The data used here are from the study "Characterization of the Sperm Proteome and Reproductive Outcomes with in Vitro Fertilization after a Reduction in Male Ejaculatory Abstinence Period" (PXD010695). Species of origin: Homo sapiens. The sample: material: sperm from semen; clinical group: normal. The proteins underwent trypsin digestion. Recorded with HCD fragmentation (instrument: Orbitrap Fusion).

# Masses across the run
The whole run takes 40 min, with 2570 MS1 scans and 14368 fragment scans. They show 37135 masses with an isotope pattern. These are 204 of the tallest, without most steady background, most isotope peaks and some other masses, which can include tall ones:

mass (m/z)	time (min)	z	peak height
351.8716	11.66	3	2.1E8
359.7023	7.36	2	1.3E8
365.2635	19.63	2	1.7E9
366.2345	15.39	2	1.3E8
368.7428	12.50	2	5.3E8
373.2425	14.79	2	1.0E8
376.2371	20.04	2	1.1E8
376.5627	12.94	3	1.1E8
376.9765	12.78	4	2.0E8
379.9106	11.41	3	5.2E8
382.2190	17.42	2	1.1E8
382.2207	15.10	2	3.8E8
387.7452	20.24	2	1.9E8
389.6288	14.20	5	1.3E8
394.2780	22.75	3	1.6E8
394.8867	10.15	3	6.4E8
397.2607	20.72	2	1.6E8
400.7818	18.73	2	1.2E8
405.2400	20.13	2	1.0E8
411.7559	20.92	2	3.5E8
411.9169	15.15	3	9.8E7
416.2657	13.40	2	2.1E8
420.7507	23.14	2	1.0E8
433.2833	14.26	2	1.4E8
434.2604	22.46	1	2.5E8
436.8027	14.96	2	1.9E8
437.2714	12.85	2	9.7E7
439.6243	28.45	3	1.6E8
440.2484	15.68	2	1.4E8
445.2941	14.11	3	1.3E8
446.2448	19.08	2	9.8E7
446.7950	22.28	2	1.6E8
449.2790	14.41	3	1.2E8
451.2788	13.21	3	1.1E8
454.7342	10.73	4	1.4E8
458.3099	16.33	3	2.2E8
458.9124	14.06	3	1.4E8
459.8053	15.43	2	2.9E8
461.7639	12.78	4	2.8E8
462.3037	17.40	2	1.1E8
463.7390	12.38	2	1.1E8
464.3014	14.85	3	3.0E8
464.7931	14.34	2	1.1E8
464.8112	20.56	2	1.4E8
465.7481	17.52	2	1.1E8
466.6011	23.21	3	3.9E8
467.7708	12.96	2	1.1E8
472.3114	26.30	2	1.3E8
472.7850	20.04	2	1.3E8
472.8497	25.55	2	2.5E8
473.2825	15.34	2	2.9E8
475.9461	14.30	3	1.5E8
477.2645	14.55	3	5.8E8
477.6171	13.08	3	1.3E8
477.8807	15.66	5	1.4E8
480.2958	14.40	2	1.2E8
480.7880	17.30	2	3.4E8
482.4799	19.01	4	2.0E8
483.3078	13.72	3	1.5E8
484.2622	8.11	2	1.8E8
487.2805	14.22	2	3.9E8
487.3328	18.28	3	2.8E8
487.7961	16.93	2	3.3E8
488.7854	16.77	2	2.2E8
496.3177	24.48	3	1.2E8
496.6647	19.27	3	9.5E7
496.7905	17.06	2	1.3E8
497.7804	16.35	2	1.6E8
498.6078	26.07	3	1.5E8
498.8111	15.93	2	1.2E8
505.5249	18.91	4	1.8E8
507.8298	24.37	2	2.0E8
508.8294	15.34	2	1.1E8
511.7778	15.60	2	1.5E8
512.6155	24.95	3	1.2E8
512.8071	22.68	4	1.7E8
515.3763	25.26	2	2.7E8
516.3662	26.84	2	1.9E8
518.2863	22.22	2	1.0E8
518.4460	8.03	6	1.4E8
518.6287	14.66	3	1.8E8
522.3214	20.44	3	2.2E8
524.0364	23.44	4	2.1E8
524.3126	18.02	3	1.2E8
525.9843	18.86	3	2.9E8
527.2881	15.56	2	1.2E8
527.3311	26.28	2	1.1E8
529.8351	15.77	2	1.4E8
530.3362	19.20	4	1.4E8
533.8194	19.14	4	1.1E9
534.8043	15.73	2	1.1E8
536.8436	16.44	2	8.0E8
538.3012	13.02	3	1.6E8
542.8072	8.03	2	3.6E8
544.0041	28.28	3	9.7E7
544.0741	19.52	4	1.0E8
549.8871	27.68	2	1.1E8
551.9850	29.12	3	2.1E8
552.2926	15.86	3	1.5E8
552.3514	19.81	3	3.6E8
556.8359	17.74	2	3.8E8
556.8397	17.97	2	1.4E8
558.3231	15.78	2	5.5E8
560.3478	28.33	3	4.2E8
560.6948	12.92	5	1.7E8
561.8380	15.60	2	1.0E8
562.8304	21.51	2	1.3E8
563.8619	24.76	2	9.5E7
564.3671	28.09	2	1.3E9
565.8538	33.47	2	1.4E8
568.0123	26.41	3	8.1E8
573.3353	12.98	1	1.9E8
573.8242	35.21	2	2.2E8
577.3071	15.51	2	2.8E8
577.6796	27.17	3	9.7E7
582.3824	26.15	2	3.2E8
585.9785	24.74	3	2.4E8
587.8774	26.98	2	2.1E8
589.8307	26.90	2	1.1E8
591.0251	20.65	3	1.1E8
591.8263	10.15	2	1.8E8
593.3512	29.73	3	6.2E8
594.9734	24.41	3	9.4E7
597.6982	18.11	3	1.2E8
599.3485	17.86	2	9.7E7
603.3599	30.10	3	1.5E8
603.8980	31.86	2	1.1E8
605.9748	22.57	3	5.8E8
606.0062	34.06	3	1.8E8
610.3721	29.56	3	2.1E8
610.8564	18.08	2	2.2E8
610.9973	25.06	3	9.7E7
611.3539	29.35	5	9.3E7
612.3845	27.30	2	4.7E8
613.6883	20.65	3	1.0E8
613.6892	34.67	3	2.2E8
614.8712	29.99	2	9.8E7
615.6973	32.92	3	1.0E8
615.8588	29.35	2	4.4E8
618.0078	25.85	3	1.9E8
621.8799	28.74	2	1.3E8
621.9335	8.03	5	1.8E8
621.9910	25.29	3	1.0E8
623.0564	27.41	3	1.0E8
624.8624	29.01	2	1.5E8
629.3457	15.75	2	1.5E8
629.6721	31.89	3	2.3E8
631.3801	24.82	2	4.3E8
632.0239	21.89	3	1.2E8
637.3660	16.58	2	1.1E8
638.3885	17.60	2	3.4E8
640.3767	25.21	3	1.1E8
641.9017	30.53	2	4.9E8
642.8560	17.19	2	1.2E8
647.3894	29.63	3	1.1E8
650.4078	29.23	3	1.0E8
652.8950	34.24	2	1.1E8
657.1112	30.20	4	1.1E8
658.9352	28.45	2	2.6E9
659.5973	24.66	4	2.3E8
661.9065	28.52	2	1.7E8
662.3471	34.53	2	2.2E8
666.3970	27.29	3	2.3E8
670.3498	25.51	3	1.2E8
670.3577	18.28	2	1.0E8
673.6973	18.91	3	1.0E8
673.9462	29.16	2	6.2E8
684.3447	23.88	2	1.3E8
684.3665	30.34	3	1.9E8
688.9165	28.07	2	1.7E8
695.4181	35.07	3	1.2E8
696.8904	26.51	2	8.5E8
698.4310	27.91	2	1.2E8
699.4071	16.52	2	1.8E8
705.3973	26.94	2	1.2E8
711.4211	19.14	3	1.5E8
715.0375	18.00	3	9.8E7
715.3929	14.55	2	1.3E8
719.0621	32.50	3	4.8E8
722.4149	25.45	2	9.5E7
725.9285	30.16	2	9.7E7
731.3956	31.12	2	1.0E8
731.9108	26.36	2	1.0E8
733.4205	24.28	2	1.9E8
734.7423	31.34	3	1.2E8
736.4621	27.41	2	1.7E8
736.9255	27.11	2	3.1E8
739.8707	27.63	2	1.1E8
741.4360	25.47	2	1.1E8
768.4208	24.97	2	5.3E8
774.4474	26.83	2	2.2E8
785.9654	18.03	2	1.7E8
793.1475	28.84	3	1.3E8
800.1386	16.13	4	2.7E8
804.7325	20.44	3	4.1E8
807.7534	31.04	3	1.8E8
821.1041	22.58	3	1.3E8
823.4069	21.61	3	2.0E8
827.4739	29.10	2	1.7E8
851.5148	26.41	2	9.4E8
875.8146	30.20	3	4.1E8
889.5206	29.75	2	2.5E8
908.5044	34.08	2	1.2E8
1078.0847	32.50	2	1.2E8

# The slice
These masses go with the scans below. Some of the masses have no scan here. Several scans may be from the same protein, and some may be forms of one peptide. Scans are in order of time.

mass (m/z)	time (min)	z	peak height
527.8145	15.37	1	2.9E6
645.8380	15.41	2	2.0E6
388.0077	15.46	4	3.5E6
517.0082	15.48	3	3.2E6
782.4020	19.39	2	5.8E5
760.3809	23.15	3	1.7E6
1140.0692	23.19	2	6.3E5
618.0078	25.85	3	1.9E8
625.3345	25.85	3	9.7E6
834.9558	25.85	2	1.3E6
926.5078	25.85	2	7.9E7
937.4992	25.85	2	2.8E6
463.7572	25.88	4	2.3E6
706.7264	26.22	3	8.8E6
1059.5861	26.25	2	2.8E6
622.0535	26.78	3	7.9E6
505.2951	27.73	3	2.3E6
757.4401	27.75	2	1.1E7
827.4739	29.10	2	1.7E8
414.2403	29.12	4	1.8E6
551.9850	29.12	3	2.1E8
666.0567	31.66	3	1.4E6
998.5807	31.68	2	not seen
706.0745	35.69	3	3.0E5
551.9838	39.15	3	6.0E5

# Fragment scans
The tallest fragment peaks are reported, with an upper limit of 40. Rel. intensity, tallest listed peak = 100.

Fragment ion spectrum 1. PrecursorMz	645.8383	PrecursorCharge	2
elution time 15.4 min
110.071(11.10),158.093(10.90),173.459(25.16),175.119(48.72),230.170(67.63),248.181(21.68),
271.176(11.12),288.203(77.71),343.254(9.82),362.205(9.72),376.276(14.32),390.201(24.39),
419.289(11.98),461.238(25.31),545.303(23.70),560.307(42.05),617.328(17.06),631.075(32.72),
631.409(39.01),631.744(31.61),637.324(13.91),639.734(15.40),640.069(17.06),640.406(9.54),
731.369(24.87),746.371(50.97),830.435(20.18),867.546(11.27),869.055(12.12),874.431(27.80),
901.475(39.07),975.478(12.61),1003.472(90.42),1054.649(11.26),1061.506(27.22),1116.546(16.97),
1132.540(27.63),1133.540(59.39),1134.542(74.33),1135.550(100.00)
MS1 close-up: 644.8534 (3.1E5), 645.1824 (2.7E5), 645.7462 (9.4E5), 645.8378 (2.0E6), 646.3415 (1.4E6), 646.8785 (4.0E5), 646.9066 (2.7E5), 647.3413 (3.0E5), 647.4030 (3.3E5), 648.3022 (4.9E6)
Leading candidate: (tmt)-C(cam)AVGEQELR (99%)
Source protein: Lactotransferrin (LTF, P02788)
Peaks accounted for: 158.093 = y1-NH3, 175.119 = y1, 230.170 = tag ion, 271.176 = y2-NH3, 288.203 = y2, 362.205 = a1, 390.201 = b1, 461.238 = b2, 545.303 = y4, 560.307 = b3, 617.328 = b4, 637.324 = precursor-NH3²⁺, 731.369 = y6, 746.371 = b5, 830.435 = y7, 874.431 = b6, 901.475 = y8, 975.478 = a7, 1003.472 = b7, 1116.546 = b8

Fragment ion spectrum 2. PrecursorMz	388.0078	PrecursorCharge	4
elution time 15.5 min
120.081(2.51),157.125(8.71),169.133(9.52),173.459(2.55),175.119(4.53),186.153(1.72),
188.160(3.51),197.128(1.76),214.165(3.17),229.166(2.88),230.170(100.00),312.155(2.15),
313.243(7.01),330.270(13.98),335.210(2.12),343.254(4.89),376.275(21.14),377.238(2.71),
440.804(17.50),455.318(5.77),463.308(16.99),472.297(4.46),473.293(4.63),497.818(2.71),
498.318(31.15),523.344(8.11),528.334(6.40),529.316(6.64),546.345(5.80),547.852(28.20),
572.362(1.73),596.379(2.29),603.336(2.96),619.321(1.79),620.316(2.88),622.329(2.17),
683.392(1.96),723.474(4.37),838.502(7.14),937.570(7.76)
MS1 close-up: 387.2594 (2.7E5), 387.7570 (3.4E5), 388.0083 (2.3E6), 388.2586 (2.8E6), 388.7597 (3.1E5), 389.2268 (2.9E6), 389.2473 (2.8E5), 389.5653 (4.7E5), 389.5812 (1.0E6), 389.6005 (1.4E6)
Leading candidate: K(tmt)PVDK(tmt)FK(tmt) (98%)
Source protein: Lactotransferrin (LTF, P02788)
Peaks accounted for: 120.081 = immonium F, 230.170 = tag ion, 312.155 = internal PVD, 330.270 = a1, 335.210 = b4²⁺, 376.275 = y1, 440.804 = y3²⁺, 455.318 = b2, 498.318 = y4²⁺, 523.344 = y2, 547.852 = y5²⁺, 572.362 = internal VDK(tmt), 596.379 = y6²⁺

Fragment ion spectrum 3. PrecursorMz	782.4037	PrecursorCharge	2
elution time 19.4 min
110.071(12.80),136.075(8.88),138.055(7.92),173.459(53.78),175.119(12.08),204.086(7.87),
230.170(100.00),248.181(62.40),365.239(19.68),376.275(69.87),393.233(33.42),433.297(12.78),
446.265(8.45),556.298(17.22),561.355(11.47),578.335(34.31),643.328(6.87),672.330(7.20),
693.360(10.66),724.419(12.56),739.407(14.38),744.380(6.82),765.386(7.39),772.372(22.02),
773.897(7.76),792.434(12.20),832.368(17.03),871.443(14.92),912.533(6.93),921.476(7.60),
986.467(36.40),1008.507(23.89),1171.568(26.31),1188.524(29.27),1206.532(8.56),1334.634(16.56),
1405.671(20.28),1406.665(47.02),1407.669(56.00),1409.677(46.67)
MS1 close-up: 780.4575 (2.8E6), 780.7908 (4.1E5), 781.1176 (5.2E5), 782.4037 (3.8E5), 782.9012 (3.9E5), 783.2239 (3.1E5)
Leading candidate: (tmt)-YYSEVDSDK(tmt) (99%)
Source protein: Uncharacterized protein CXorf66 (CXorf66, Q5JRM2)
Peaks accounted for: 136.075 = immonium Y, 230.170 = tag ion, 365.239 = a1, 376.275 = y1, 393.233 = b1, 556.298 = b2, 578.335 = y3, 643.328 = b3, 693.360 = y4, 744.380 = a4, 772.372 = b4, 773.897 = precursor-NH3²⁺, 792.434 = y5, 871.443 = b5, 921.476 = y6, 986.467 = b6, 1008.507 = y7, 1171.568 = y8, 1188.524 = b8

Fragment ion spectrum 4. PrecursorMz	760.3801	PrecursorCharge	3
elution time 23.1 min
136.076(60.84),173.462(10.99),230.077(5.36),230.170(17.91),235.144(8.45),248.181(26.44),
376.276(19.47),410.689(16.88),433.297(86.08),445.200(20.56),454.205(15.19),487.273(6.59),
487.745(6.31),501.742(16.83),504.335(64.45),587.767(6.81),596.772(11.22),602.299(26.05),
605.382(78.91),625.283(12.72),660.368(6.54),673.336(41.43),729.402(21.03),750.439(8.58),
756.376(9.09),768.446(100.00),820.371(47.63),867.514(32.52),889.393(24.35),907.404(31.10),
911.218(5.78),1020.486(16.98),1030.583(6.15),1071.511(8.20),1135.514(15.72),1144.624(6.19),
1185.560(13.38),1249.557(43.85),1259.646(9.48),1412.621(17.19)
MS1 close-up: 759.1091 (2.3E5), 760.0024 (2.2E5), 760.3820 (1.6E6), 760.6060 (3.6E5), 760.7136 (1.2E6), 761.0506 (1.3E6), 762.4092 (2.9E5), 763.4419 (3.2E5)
Leading candidate: (tmt)-GEADAM(ox)SLDGGYVYTAGK(tmt) (99%)
Source protein: Lactotransferrin (LTF, P02788)
Peaks accounted for: 136.076 = immonium Y, 230.077 = internal DGG, 230.170 = tag ion, 376.276 = y1, 433.297 = y2, 487.273 = b3, 504.335 = y3, 602.299 = b4, 605.382 = y4, 673.336 = b5, 750.439 = y5-H2O, 756.376 = b6-CH4SO, 768.446 = y5, 820.371 = b6, 867.514 = y6, 889.393 = b7-H2O, 907.404 = b7, 1020.486 = b8, 1030.583 = y7, 1071.511 = b9-CH4SO, 1135.514 = b9, 1144.624 = y9, 1185.560 = b11-CH4SO, 1249.557 = b11, 1259.646 = y10, 1412.621 = b12

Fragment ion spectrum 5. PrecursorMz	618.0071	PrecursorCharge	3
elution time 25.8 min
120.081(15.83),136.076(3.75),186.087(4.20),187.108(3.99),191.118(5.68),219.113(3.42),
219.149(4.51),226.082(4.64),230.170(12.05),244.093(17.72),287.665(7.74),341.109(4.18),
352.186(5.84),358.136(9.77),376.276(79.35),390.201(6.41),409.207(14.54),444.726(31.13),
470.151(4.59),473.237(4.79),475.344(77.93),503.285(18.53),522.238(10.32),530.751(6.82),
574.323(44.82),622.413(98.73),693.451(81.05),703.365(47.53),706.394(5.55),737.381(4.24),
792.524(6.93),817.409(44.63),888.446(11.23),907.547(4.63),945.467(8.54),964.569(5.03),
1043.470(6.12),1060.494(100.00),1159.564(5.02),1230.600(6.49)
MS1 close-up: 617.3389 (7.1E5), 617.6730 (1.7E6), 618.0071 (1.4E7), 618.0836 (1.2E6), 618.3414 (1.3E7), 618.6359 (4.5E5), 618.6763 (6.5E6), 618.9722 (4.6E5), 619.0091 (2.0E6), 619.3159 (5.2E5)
Leading candidate: (tmt)-C(cam)LAENAGDVAFVK(tmt) (99%)
Source protein: Lactotransferrin (LTF, P02788)
Peaks accounted for: 120.081 = immonium F, 186.087 = internal NA, 191.118 = internal AF-CO, 219.113 = internal AF, 226.082 = internal EN-H2O, 230.170 = tag ion, 244.093 = internal EN, 358.136 = internal NAGD, 376.276 = y1, 390.201 = b1, 475.344 = y2, 503.285 = b2, 574.323 = b3, 622.413 = y3, 693.451 = y4, 703.365 = b4, 792.524 = y5, 817.409 = b5, 888.446 = b6, 907.547 = y6, 945.467 = b7, 964.569 = y7, 1043.470 = b8-NH3, 1060.494 = b8, 1159.564 = b9, 1230.600 = b10

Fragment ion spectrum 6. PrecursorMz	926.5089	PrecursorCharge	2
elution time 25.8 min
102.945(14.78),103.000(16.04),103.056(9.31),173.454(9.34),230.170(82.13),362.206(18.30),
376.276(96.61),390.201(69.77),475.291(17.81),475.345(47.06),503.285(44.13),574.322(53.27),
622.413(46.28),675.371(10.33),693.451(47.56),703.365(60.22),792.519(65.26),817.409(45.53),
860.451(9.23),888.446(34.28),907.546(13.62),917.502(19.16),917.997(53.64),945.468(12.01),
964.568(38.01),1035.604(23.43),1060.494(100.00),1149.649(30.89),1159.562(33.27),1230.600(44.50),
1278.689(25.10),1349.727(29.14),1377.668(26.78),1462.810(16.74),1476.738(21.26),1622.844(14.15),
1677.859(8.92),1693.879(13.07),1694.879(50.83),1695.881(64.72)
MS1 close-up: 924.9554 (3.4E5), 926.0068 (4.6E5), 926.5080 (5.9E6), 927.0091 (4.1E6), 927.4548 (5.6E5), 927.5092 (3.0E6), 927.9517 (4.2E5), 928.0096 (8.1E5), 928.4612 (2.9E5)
Same neutral mass as scan 5, in a different charge state and at about the same time. Shared peaks include that scan's b10, y1, y2, y3, y4, y5, y6 and y7.
Leading candidate: (tmt)-C(cam)LAENAGDVAFVK(tmt) (99%)
Source protein: Lactotransferrin (LTF, P02788)
Peaks accounted for: 230.170 = tag ion, 362.206 = a1, 376.276 = y1, 390.201 = b1, 475.291 = a2, 475.345 = y2, 503.285 = b2, 574.322 = b3, 622.413 = y3, 675.371 = y11²⁺, 693.451 = y4, 703.365 = b4, 792.519 = y5, 817.409 = b5, 860.451 = a6, 888.446 = b6, 907.546 = y6, 917.502 = precursor-H2O²⁺, 917.997 = precursor-NH3²⁺, 945.468 = b7, 964.568 = y7, 1035.604 = y8, 1060.494 = b8, 1149.649 = y9, 1159.562 = b9, 1230.600 = b10, 1278.689 = y10, 1349.727 = y11, 1377.668 = b11, 1462.810 = y12, 1476.738 = b12

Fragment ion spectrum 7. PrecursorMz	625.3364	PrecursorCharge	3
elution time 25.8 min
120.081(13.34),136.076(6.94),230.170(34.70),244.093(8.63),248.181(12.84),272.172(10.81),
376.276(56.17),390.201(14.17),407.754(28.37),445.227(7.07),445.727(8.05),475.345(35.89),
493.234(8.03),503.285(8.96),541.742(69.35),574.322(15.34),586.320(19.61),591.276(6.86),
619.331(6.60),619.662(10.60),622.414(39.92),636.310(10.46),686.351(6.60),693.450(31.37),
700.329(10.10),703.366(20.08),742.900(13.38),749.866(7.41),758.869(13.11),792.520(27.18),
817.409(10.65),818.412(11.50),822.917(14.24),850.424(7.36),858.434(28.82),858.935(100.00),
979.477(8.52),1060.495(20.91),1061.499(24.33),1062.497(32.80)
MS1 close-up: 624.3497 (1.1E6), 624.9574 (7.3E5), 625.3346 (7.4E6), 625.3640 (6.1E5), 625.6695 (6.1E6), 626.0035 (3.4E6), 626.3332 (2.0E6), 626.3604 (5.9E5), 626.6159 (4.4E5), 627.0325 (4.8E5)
Compared with scan 6, this peptide measures about 21.98 Da heavier. Recurring here: scan 6's b3, b4, b5, y1, y2, y3, y4 and y5.
Leading candidate: (tmt)-C(cam)LAENAGDVAFVK(tmt) with a sodium ion in place of a proton (+21.982 Da); the site is not settled (90%)
Source protein: Lactotransferrin (LTF, P02788)
Peaks accounted for: 120.081 = immonium F, 230.170 = tag ion, 244.093 = internal EN, 376.276 = y1, 390.201 = b1, 475.345 = y2, 503.285 = b2, 574.322 = b3, 586.320 = y9²⁺, 619.331 = precursor-H2O³⁺, 619.662 = precursor-NH3³⁺, 622.414 = y3, 693.450 = y4, 703.366 = b4, 742.900 = y12²⁺, 792.520 = y5, 817.409 = b5

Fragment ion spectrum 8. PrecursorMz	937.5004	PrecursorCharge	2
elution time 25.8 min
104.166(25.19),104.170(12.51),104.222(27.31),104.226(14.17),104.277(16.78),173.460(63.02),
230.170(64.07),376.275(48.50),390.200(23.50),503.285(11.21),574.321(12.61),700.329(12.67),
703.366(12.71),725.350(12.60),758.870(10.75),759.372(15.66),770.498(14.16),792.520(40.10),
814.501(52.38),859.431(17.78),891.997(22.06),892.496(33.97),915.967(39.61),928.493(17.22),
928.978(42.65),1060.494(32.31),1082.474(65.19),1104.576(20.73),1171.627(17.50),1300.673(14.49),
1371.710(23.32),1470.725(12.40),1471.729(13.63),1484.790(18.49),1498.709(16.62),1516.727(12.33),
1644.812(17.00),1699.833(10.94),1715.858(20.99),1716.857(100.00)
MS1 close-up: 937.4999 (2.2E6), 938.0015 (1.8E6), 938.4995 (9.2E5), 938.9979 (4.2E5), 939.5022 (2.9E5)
The same neutral mass as scan 7, in a different charge state and at about the same time. Shared peaks include scan 7's b1, b2, b3, b4, y1 and y5.
Leading candidate: (tmt)-C(cam)LAENAGDVAFVK(tmt) + a sodium ion in place of a proton (+21.982 Da) (site open) (90%)
Source protein: Lactotransferrin (LTF, P02788)
Peaks accounted for: 230.170 = tag ion, 376.275 = y1, 390.200 = b1, 503.285 = b2, 574.321 = b3, 703.366 = b4, 792.520 = y5, 928.493 = precursor-H2O²⁺, 928.978 = precursor-NH3²⁺, 1082.474 = b8, 1171.627 = y9, 1300.673 = y10, 1371.710 = y11, 1470.725 = a12, 1471.729 = a12+i, 1484.790 = y12, 1498.709 = b12

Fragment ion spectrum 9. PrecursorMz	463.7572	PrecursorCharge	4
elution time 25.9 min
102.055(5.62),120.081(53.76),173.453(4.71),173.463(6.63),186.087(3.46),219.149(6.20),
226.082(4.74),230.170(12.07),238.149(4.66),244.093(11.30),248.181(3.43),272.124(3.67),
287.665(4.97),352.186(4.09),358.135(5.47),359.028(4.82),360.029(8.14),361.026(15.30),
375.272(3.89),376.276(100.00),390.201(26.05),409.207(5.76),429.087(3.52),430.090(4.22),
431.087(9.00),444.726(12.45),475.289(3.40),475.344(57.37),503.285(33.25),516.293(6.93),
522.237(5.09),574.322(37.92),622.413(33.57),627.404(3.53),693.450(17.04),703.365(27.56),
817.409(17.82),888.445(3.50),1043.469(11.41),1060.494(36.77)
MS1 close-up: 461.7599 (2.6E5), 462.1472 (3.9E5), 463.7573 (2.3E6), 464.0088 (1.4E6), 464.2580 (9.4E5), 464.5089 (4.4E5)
Same neutral mass as scan 5, at another charge and at about the same time. Shared peaks include that scan's b4, b5, b6, b8, y1, y2, y3 and y4.
Leading candidate: (tmt)-C(cam)LAENAGDVAFVK(tmt) (99%)
Source protein: Lactotransferrin (LTF, P02788)
Peaks accounted for: 102.055 = immonium E, 120.081 = immonium F, 186.087 = internal NA, 226.082 = internal EN-H2O, 230.170 = tag ion, 244.093 = internal EN, 272.124 = internal GDV, 358.135 = internal NAGD, 376.276 = y1, 390.201 = b1, 475.289 = a2, 475.344 = y2, 503.285 = b2, 574.322 = b3, 622.413 = y3, 693.450 = y4, 703.365 = b4, 817.409 = b5, 888.445 = b6, 1043.469 = b8-NH3, 1060.494 = b8

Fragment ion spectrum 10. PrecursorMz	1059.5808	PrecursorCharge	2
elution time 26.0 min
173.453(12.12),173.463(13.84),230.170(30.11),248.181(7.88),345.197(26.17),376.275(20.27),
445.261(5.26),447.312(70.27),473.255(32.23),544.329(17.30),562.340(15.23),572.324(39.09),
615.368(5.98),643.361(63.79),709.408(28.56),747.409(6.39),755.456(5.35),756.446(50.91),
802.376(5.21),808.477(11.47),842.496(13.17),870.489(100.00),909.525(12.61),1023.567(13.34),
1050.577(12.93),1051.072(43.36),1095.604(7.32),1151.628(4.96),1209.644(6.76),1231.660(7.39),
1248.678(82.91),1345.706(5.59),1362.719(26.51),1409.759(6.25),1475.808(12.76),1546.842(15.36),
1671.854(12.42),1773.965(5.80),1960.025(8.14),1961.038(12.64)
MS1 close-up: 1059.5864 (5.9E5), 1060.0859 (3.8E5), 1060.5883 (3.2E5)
Leading candidate: (tmt)-N(deam)QVALNPQNTVFDAK(tmt) (99%)
Source protein: Heat shock 70 kDa protein 1A (HSPA1A, P0DMV8)
Peaks accounted for: 230.170 = tag ion, 345.197 = b1, 376.275 = y1, 445.261 = a2, 447.312 = y2, 473.255 = b2, 544.329 = a3, 562.340 = y3, 572.324 = b3, 615.368 = a4, 643.361 = b4, 709.408 = y4, 756.446 = b5, 808.477 = y5, 842.496 = a6, 870.489 = b6, 909.525 = y6, 1023.567 = y7, 1050.577 = precursor-H2O²⁺, 1051.072 = precursor-NH3²⁺, 1095.604 = b8, 1151.628 = y8, 1209.644 = b9, 1231.660 = y9-NH3, 1248.678 = y9, 1345.706 = y10-NH3, 1362.719 = y10, 1409.759 = b11, 1475.808 = y11, 1546.842 = y12, 1671.854 = b13, 1773.965 = y14

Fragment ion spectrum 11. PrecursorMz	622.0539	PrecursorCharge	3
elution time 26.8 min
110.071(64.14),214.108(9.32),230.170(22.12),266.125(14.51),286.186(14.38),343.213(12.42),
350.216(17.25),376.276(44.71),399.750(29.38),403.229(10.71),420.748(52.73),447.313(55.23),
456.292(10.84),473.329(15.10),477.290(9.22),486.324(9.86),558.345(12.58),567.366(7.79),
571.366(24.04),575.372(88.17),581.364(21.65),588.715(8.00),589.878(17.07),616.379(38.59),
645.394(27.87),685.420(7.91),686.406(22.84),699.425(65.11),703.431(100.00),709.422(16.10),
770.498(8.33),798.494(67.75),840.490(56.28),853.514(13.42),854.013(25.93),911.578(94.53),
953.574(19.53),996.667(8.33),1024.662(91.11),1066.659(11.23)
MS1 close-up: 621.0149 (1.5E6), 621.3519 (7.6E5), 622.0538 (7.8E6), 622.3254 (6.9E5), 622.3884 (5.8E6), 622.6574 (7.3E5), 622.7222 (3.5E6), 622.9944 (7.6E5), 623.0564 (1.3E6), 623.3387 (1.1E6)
Leading candidate: (tmt)-LK(succ)QVLLHQQAK(tmt) (90%)
Source protein: Lactotransferrin (LTF, P02788)
Peaks accounted for: 110.071 = immonium H, 230.170 = tag ion, 266.125 = internal HQ, 286.186 = b2²⁺, 350.216 = b3²⁺, 376.276 = y1, 399.750 = b4²⁺, 420.748 = y5²⁺, 447.313 = y2, 456.292 = b5²⁺, 477.290 = y6²⁺, 558.345 = y3-NH3, 571.366 = b2, 575.372 = y3, 581.364 = b7²⁺, 616.379 = precursor-NH3³⁺, 645.394 = b8²⁺, 685.420 = y4-H2O, 686.406 = y4-NH3, 699.425 = b3, 703.431 = y4, 709.422 = b9²⁺, 770.498 = a4, 798.494 = b4, 840.490 = y5, 911.578 = b5, 953.574 = y6, 996.667 = a6, 1024.662 = b6, 1066.659 = y7

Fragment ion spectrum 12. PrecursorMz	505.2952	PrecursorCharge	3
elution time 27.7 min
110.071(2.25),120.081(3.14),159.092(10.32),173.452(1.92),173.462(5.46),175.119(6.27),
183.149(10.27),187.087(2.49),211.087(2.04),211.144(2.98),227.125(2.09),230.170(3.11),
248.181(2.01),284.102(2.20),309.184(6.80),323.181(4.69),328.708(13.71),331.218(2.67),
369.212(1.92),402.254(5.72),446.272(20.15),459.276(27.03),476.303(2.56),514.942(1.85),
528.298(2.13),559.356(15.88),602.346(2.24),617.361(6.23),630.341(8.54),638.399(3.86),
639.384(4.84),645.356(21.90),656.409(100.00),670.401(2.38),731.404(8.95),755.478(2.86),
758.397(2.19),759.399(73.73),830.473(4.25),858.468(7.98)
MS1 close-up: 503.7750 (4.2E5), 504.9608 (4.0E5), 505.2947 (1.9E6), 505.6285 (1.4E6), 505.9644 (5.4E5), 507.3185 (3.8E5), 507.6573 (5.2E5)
Leading candidate: (tmt)-TAGWNVPIGTLR (99%)
Source protein: Lactotransferrin (LTF, P02788)
Peaks accounted for: 159.092 = immonium W, 175.119 = y1, 183.149 = internal PI-CO, 211.144 = internal PI, 230.170 = tag ion, 328.708 = y6²⁺, 331.218 = b1, 369.212 = internal PIGT, 402.254 = b2, 446.272 = y4, 459.276 = b3, 528.298 = y9²⁺, 559.356 = y5, 617.361 = a4, 638.399 = y6-H2O, 639.384 = y6-NH3, 645.356 = b4, 656.409 = y6, 731.404 = a5, 755.478 = y7, 759.399 = b5, 830.473 = a6, 858.468 = b6

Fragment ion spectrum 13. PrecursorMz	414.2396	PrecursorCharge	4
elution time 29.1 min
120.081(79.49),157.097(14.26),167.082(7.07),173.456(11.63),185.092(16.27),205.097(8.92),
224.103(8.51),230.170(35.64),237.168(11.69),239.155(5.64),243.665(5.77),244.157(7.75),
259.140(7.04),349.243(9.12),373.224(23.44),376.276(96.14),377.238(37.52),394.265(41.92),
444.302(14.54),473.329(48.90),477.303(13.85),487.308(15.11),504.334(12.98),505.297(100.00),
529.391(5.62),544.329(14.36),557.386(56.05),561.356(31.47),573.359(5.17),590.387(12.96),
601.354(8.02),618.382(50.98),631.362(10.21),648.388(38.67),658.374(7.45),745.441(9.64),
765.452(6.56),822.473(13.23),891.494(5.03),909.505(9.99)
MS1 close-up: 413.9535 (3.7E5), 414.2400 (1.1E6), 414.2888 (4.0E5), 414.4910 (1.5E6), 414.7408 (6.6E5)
Leading candidate: (tmt)-FQLFGSPSGQK(tmt) (99%)
Source protein: Lactotransferrin (LTF, P02788)
Peaks accounted for: 120.081 = immonium F, 157.097 = internal SP-CO, 167.082 = internal SP-H2O, 185.092 = internal SP, 205.097 = internal FG, 230.170 = tag ion, 244.157 = y2-NH3²⁺, 349.243 = a1, 373.224 = y5²⁺, 376.276 = y1, 377.238 = b1, 477.303 = a2, 487.308 = y2-NH3, 504.334 = y2, 505.297 = b2, 544.329 = y3-NH3, 561.356 = y3, 590.387 = a3, 601.354 = b3-NH3, 618.382 = b3, 631.362 = y4-NH3, 648.388 = y4, 745.441 = y5, 765.452 = b4, 822.473 = b5, 891.494 = b6-H2O, 909.505 = b6

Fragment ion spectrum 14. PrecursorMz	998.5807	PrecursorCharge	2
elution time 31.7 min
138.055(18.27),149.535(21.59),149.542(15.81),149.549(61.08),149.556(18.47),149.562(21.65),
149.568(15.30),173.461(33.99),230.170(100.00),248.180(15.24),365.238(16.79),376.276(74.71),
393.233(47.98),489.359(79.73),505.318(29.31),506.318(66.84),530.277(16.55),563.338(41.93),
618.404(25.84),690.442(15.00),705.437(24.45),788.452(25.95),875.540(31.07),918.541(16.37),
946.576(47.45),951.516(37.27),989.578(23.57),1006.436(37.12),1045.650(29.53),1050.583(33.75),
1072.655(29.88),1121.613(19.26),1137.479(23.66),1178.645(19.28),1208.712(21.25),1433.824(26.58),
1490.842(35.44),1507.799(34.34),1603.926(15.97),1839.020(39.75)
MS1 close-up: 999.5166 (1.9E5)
Leading candidate: (tmt)-YLGPQYVAGITN(deam)LK(tmt) (99%)
Source protein: Lactotransferrin (LTF, P02788)
Peaks accounted for: 230.170 = tag ion, 365.238 = a1, 376.276 = y1, 393.233 = b1, 489.359 = y2, 506.318 = b2, 563.338 = b3, 705.437 = y4, 788.452 = b5, 875.540 = y6, 946.576 = y7, 951.516 = b6, 989.578 = precursor-H2O²⁺, 1045.650 = y8, 1050.583 = b7, 1121.613 = b8, 1178.645 = b9, 1208.712 = y9, 1433.824 = y11, 1490.842 = y12, 1507.799 = b12, 1603.926 = y13

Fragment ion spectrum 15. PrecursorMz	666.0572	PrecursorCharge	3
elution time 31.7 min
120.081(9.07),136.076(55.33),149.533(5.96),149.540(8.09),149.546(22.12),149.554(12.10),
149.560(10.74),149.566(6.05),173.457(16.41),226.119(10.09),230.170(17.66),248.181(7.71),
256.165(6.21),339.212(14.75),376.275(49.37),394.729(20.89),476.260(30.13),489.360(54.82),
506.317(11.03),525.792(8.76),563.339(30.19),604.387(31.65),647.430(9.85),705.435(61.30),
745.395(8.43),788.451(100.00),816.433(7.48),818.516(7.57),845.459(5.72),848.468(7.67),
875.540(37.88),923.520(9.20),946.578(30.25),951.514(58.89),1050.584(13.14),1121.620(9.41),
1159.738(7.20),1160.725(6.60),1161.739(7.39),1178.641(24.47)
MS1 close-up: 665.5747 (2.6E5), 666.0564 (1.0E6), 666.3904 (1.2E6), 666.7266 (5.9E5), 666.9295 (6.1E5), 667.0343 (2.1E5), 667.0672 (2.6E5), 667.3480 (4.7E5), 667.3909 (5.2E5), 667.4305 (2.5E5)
Same neutral mass as scan 14, at another charge and at about the same time. The peaks in common include scan 14's b7, b8, b9, y1, y2, y4, y6 and y7.
Leading candidate: (tmt)-YLGPQYVAGITN(deam)LK(tmt) (99%)
Source protein: Lactotransferrin (LTF, P02788)
Peaks accounted for: 136.076 = immonium Y, 226.119 = internal PQ, 230.170 = tag ion, 376.275 = y1, 489.360 = y2, 506.317 = b2, 563.339 = b3, 604.387 = y3, 705.435 = y4, 788.451 = b5, 818.516 = y5, 875.540 = y6, 923.520 = a6, 946.578 = y7, 951.514 = b6, 1050.584 = b7, 1121.620 = b8, 1178.641 = b9

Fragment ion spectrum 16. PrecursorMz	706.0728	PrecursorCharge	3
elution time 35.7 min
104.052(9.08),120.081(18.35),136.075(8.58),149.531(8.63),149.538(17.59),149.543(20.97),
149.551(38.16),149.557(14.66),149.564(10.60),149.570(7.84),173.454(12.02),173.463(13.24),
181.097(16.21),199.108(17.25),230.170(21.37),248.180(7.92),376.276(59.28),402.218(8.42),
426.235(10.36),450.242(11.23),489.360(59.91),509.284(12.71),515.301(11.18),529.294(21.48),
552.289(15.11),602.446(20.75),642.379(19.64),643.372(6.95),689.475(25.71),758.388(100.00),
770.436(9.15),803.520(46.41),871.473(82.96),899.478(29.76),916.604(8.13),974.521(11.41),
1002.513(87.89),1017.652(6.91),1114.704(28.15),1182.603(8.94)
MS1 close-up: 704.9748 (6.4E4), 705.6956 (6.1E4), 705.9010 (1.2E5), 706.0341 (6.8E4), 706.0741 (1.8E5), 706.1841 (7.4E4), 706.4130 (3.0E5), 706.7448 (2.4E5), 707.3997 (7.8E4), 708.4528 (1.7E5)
Leading candidate: (tmt)-GDLQDLMPTINSLIK(tmt) (99%)
Source protein: eIF-2-alpha kinase GCN2 (EIF2AK4, Q9P2K8)
Peaks accounted for: 104.052 = immonium M, 181.097 = internal PT-H2O, 199.108 = internal PT, 230.170 = tag ion, 376.276 = y1, 402.218 = b2, 426.235 = internal PTIN, 489.360 = y2, 515.301 = b3, 602.446 = y3, 689.475 = y4, 758.388 = b5, 803.520 = y5, 871.473 = b6, 916.604 = y6, 974.521 = a7, 1002.513 = b7, 1017.652 = y7, 1114.704 = y8, 1182.603 = b9-H2O

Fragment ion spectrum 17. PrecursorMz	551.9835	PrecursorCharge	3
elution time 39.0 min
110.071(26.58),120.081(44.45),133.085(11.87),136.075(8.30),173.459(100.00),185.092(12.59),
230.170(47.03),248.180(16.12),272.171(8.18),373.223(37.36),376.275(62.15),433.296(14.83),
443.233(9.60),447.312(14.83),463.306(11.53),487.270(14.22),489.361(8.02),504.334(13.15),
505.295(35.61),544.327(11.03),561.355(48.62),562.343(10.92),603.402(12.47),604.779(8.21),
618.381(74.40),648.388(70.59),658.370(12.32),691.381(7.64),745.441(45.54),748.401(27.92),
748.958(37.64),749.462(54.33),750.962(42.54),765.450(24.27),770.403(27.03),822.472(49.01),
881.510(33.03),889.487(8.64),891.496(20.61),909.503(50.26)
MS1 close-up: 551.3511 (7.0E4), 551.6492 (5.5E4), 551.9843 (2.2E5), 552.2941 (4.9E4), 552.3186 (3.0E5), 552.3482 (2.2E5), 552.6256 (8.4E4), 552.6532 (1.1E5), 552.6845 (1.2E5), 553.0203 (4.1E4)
Same neutral mass as scan 13, at another charge, but 10 min later. Recurring here: scan 13's b5, b6, y1, y2, y3, y4, y5 and y5²⁺.
Leading candidate: (tmt)-FQLFGSPSGQK(tmt) (99%)
Source protein: Lactotransferrin (LTF, P02788)
Peaks accounted for: 120.081 = immonium F, 185.092 = internal SP, 230.170 = tag ion, 373.223 = y5²⁺, 376.275 = y1, 504.334 = y2, 505.295 = b2, 544.327 = y3-NH3, 561.355 = y3, 618.381 = b3, 648.388 = y4, 745.441 = y5, 765.450 = b4, 822.472 = b5, 881.510 = a6, 889.487 = y7, 891.496 = b6-H2O, 909.503 = b6

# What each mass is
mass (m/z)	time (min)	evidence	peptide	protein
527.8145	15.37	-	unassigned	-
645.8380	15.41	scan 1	(tmt)-C(cam)AVGEQELR	LTF
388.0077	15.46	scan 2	K(tmt)PVDK(tmt)FK(tmt)	LTF
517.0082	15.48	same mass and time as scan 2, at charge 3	K(tmt)PVDK(tmt)FK(tmt)	LTF
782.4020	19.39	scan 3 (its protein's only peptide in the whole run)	(tmt)-YYSEVDSDK(tmt)	CXorf66 (rests on one peptide)
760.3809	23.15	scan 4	(tmt)-GEADAM(ox)SLDGGYVYTAGK(tmt)	LTF
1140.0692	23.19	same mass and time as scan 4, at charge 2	(tmt)-GEADAM(ox)SLDGGYVYTAGK(tmt)	LTF
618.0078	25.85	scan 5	(tmt)-C(cam)LAENAGDVAFVK(tmt)	LTF
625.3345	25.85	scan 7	(tmt)-C(cam)LAENAGDVAFVK(tmt), carrying a sodium ion in place of a proton (+21.982 Da) at an undetermined site	LTF
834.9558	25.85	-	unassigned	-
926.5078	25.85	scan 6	(tmt)-C(cam)LAENAGDVAFVK(tmt)	LTF
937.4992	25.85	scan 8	(tmt)-C(cam)LAENAGDVAFVK(tmt) with a sodium ion in place of a proton (+21.982 Da); the site is not settled	LTF
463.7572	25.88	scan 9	(tmt)-C(cam)LAENAGDVAFVK(tmt)	LTF
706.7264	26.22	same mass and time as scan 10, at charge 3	(tmt)-N(deam)QVALNPQNTVFDAK(tmt)	HSPA1A
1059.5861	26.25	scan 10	(tmt)-N(deam)QVALNPQNTVFDAK(tmt)	HSPA1A
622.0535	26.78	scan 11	(tmt)-LK(succ)QVLLHQQAK(tmt)	LTF
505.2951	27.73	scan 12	(tmt)-TAGWNVPIGTLR	LTF
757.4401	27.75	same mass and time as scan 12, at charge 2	(tmt)-TAGWNVPIGTLR	LTF
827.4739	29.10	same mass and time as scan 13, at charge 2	(tmt)-FQLFGSPSGQK(tmt)	LTF
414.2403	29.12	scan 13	(tmt)-FQLFGSPSGQK(tmt)	LTF
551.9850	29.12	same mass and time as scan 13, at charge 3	(tmt)-FQLFGSPSGQK(tmt)	LTF
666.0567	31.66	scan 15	(tmt)-YLGPQYVAGITN(deam)LK(tmt)	LTF
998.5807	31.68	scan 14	(tmt)-YLGPQYVAGITN(deam)LK(tmt)	LTF
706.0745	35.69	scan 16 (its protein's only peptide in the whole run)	(tmt)-GDLQDLMPTINSLIK(tmt)	EIF2AK4 (rests on one peptide)
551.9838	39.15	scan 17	(tmt)-FQLFGSPSGQK(tmt)	LTF

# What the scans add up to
- Scans 1, 2, 4, 5, 6, 7, 8, 9, 11, 12, 13, 14, 15 and 17: 8 peptides of Lactotransferrin (LTF, P02788). These scans cover residues 141-152, 256-262, 305-315, 367-375, 406-423, 553-565, 628-638 and 681-694 of its 710 residues.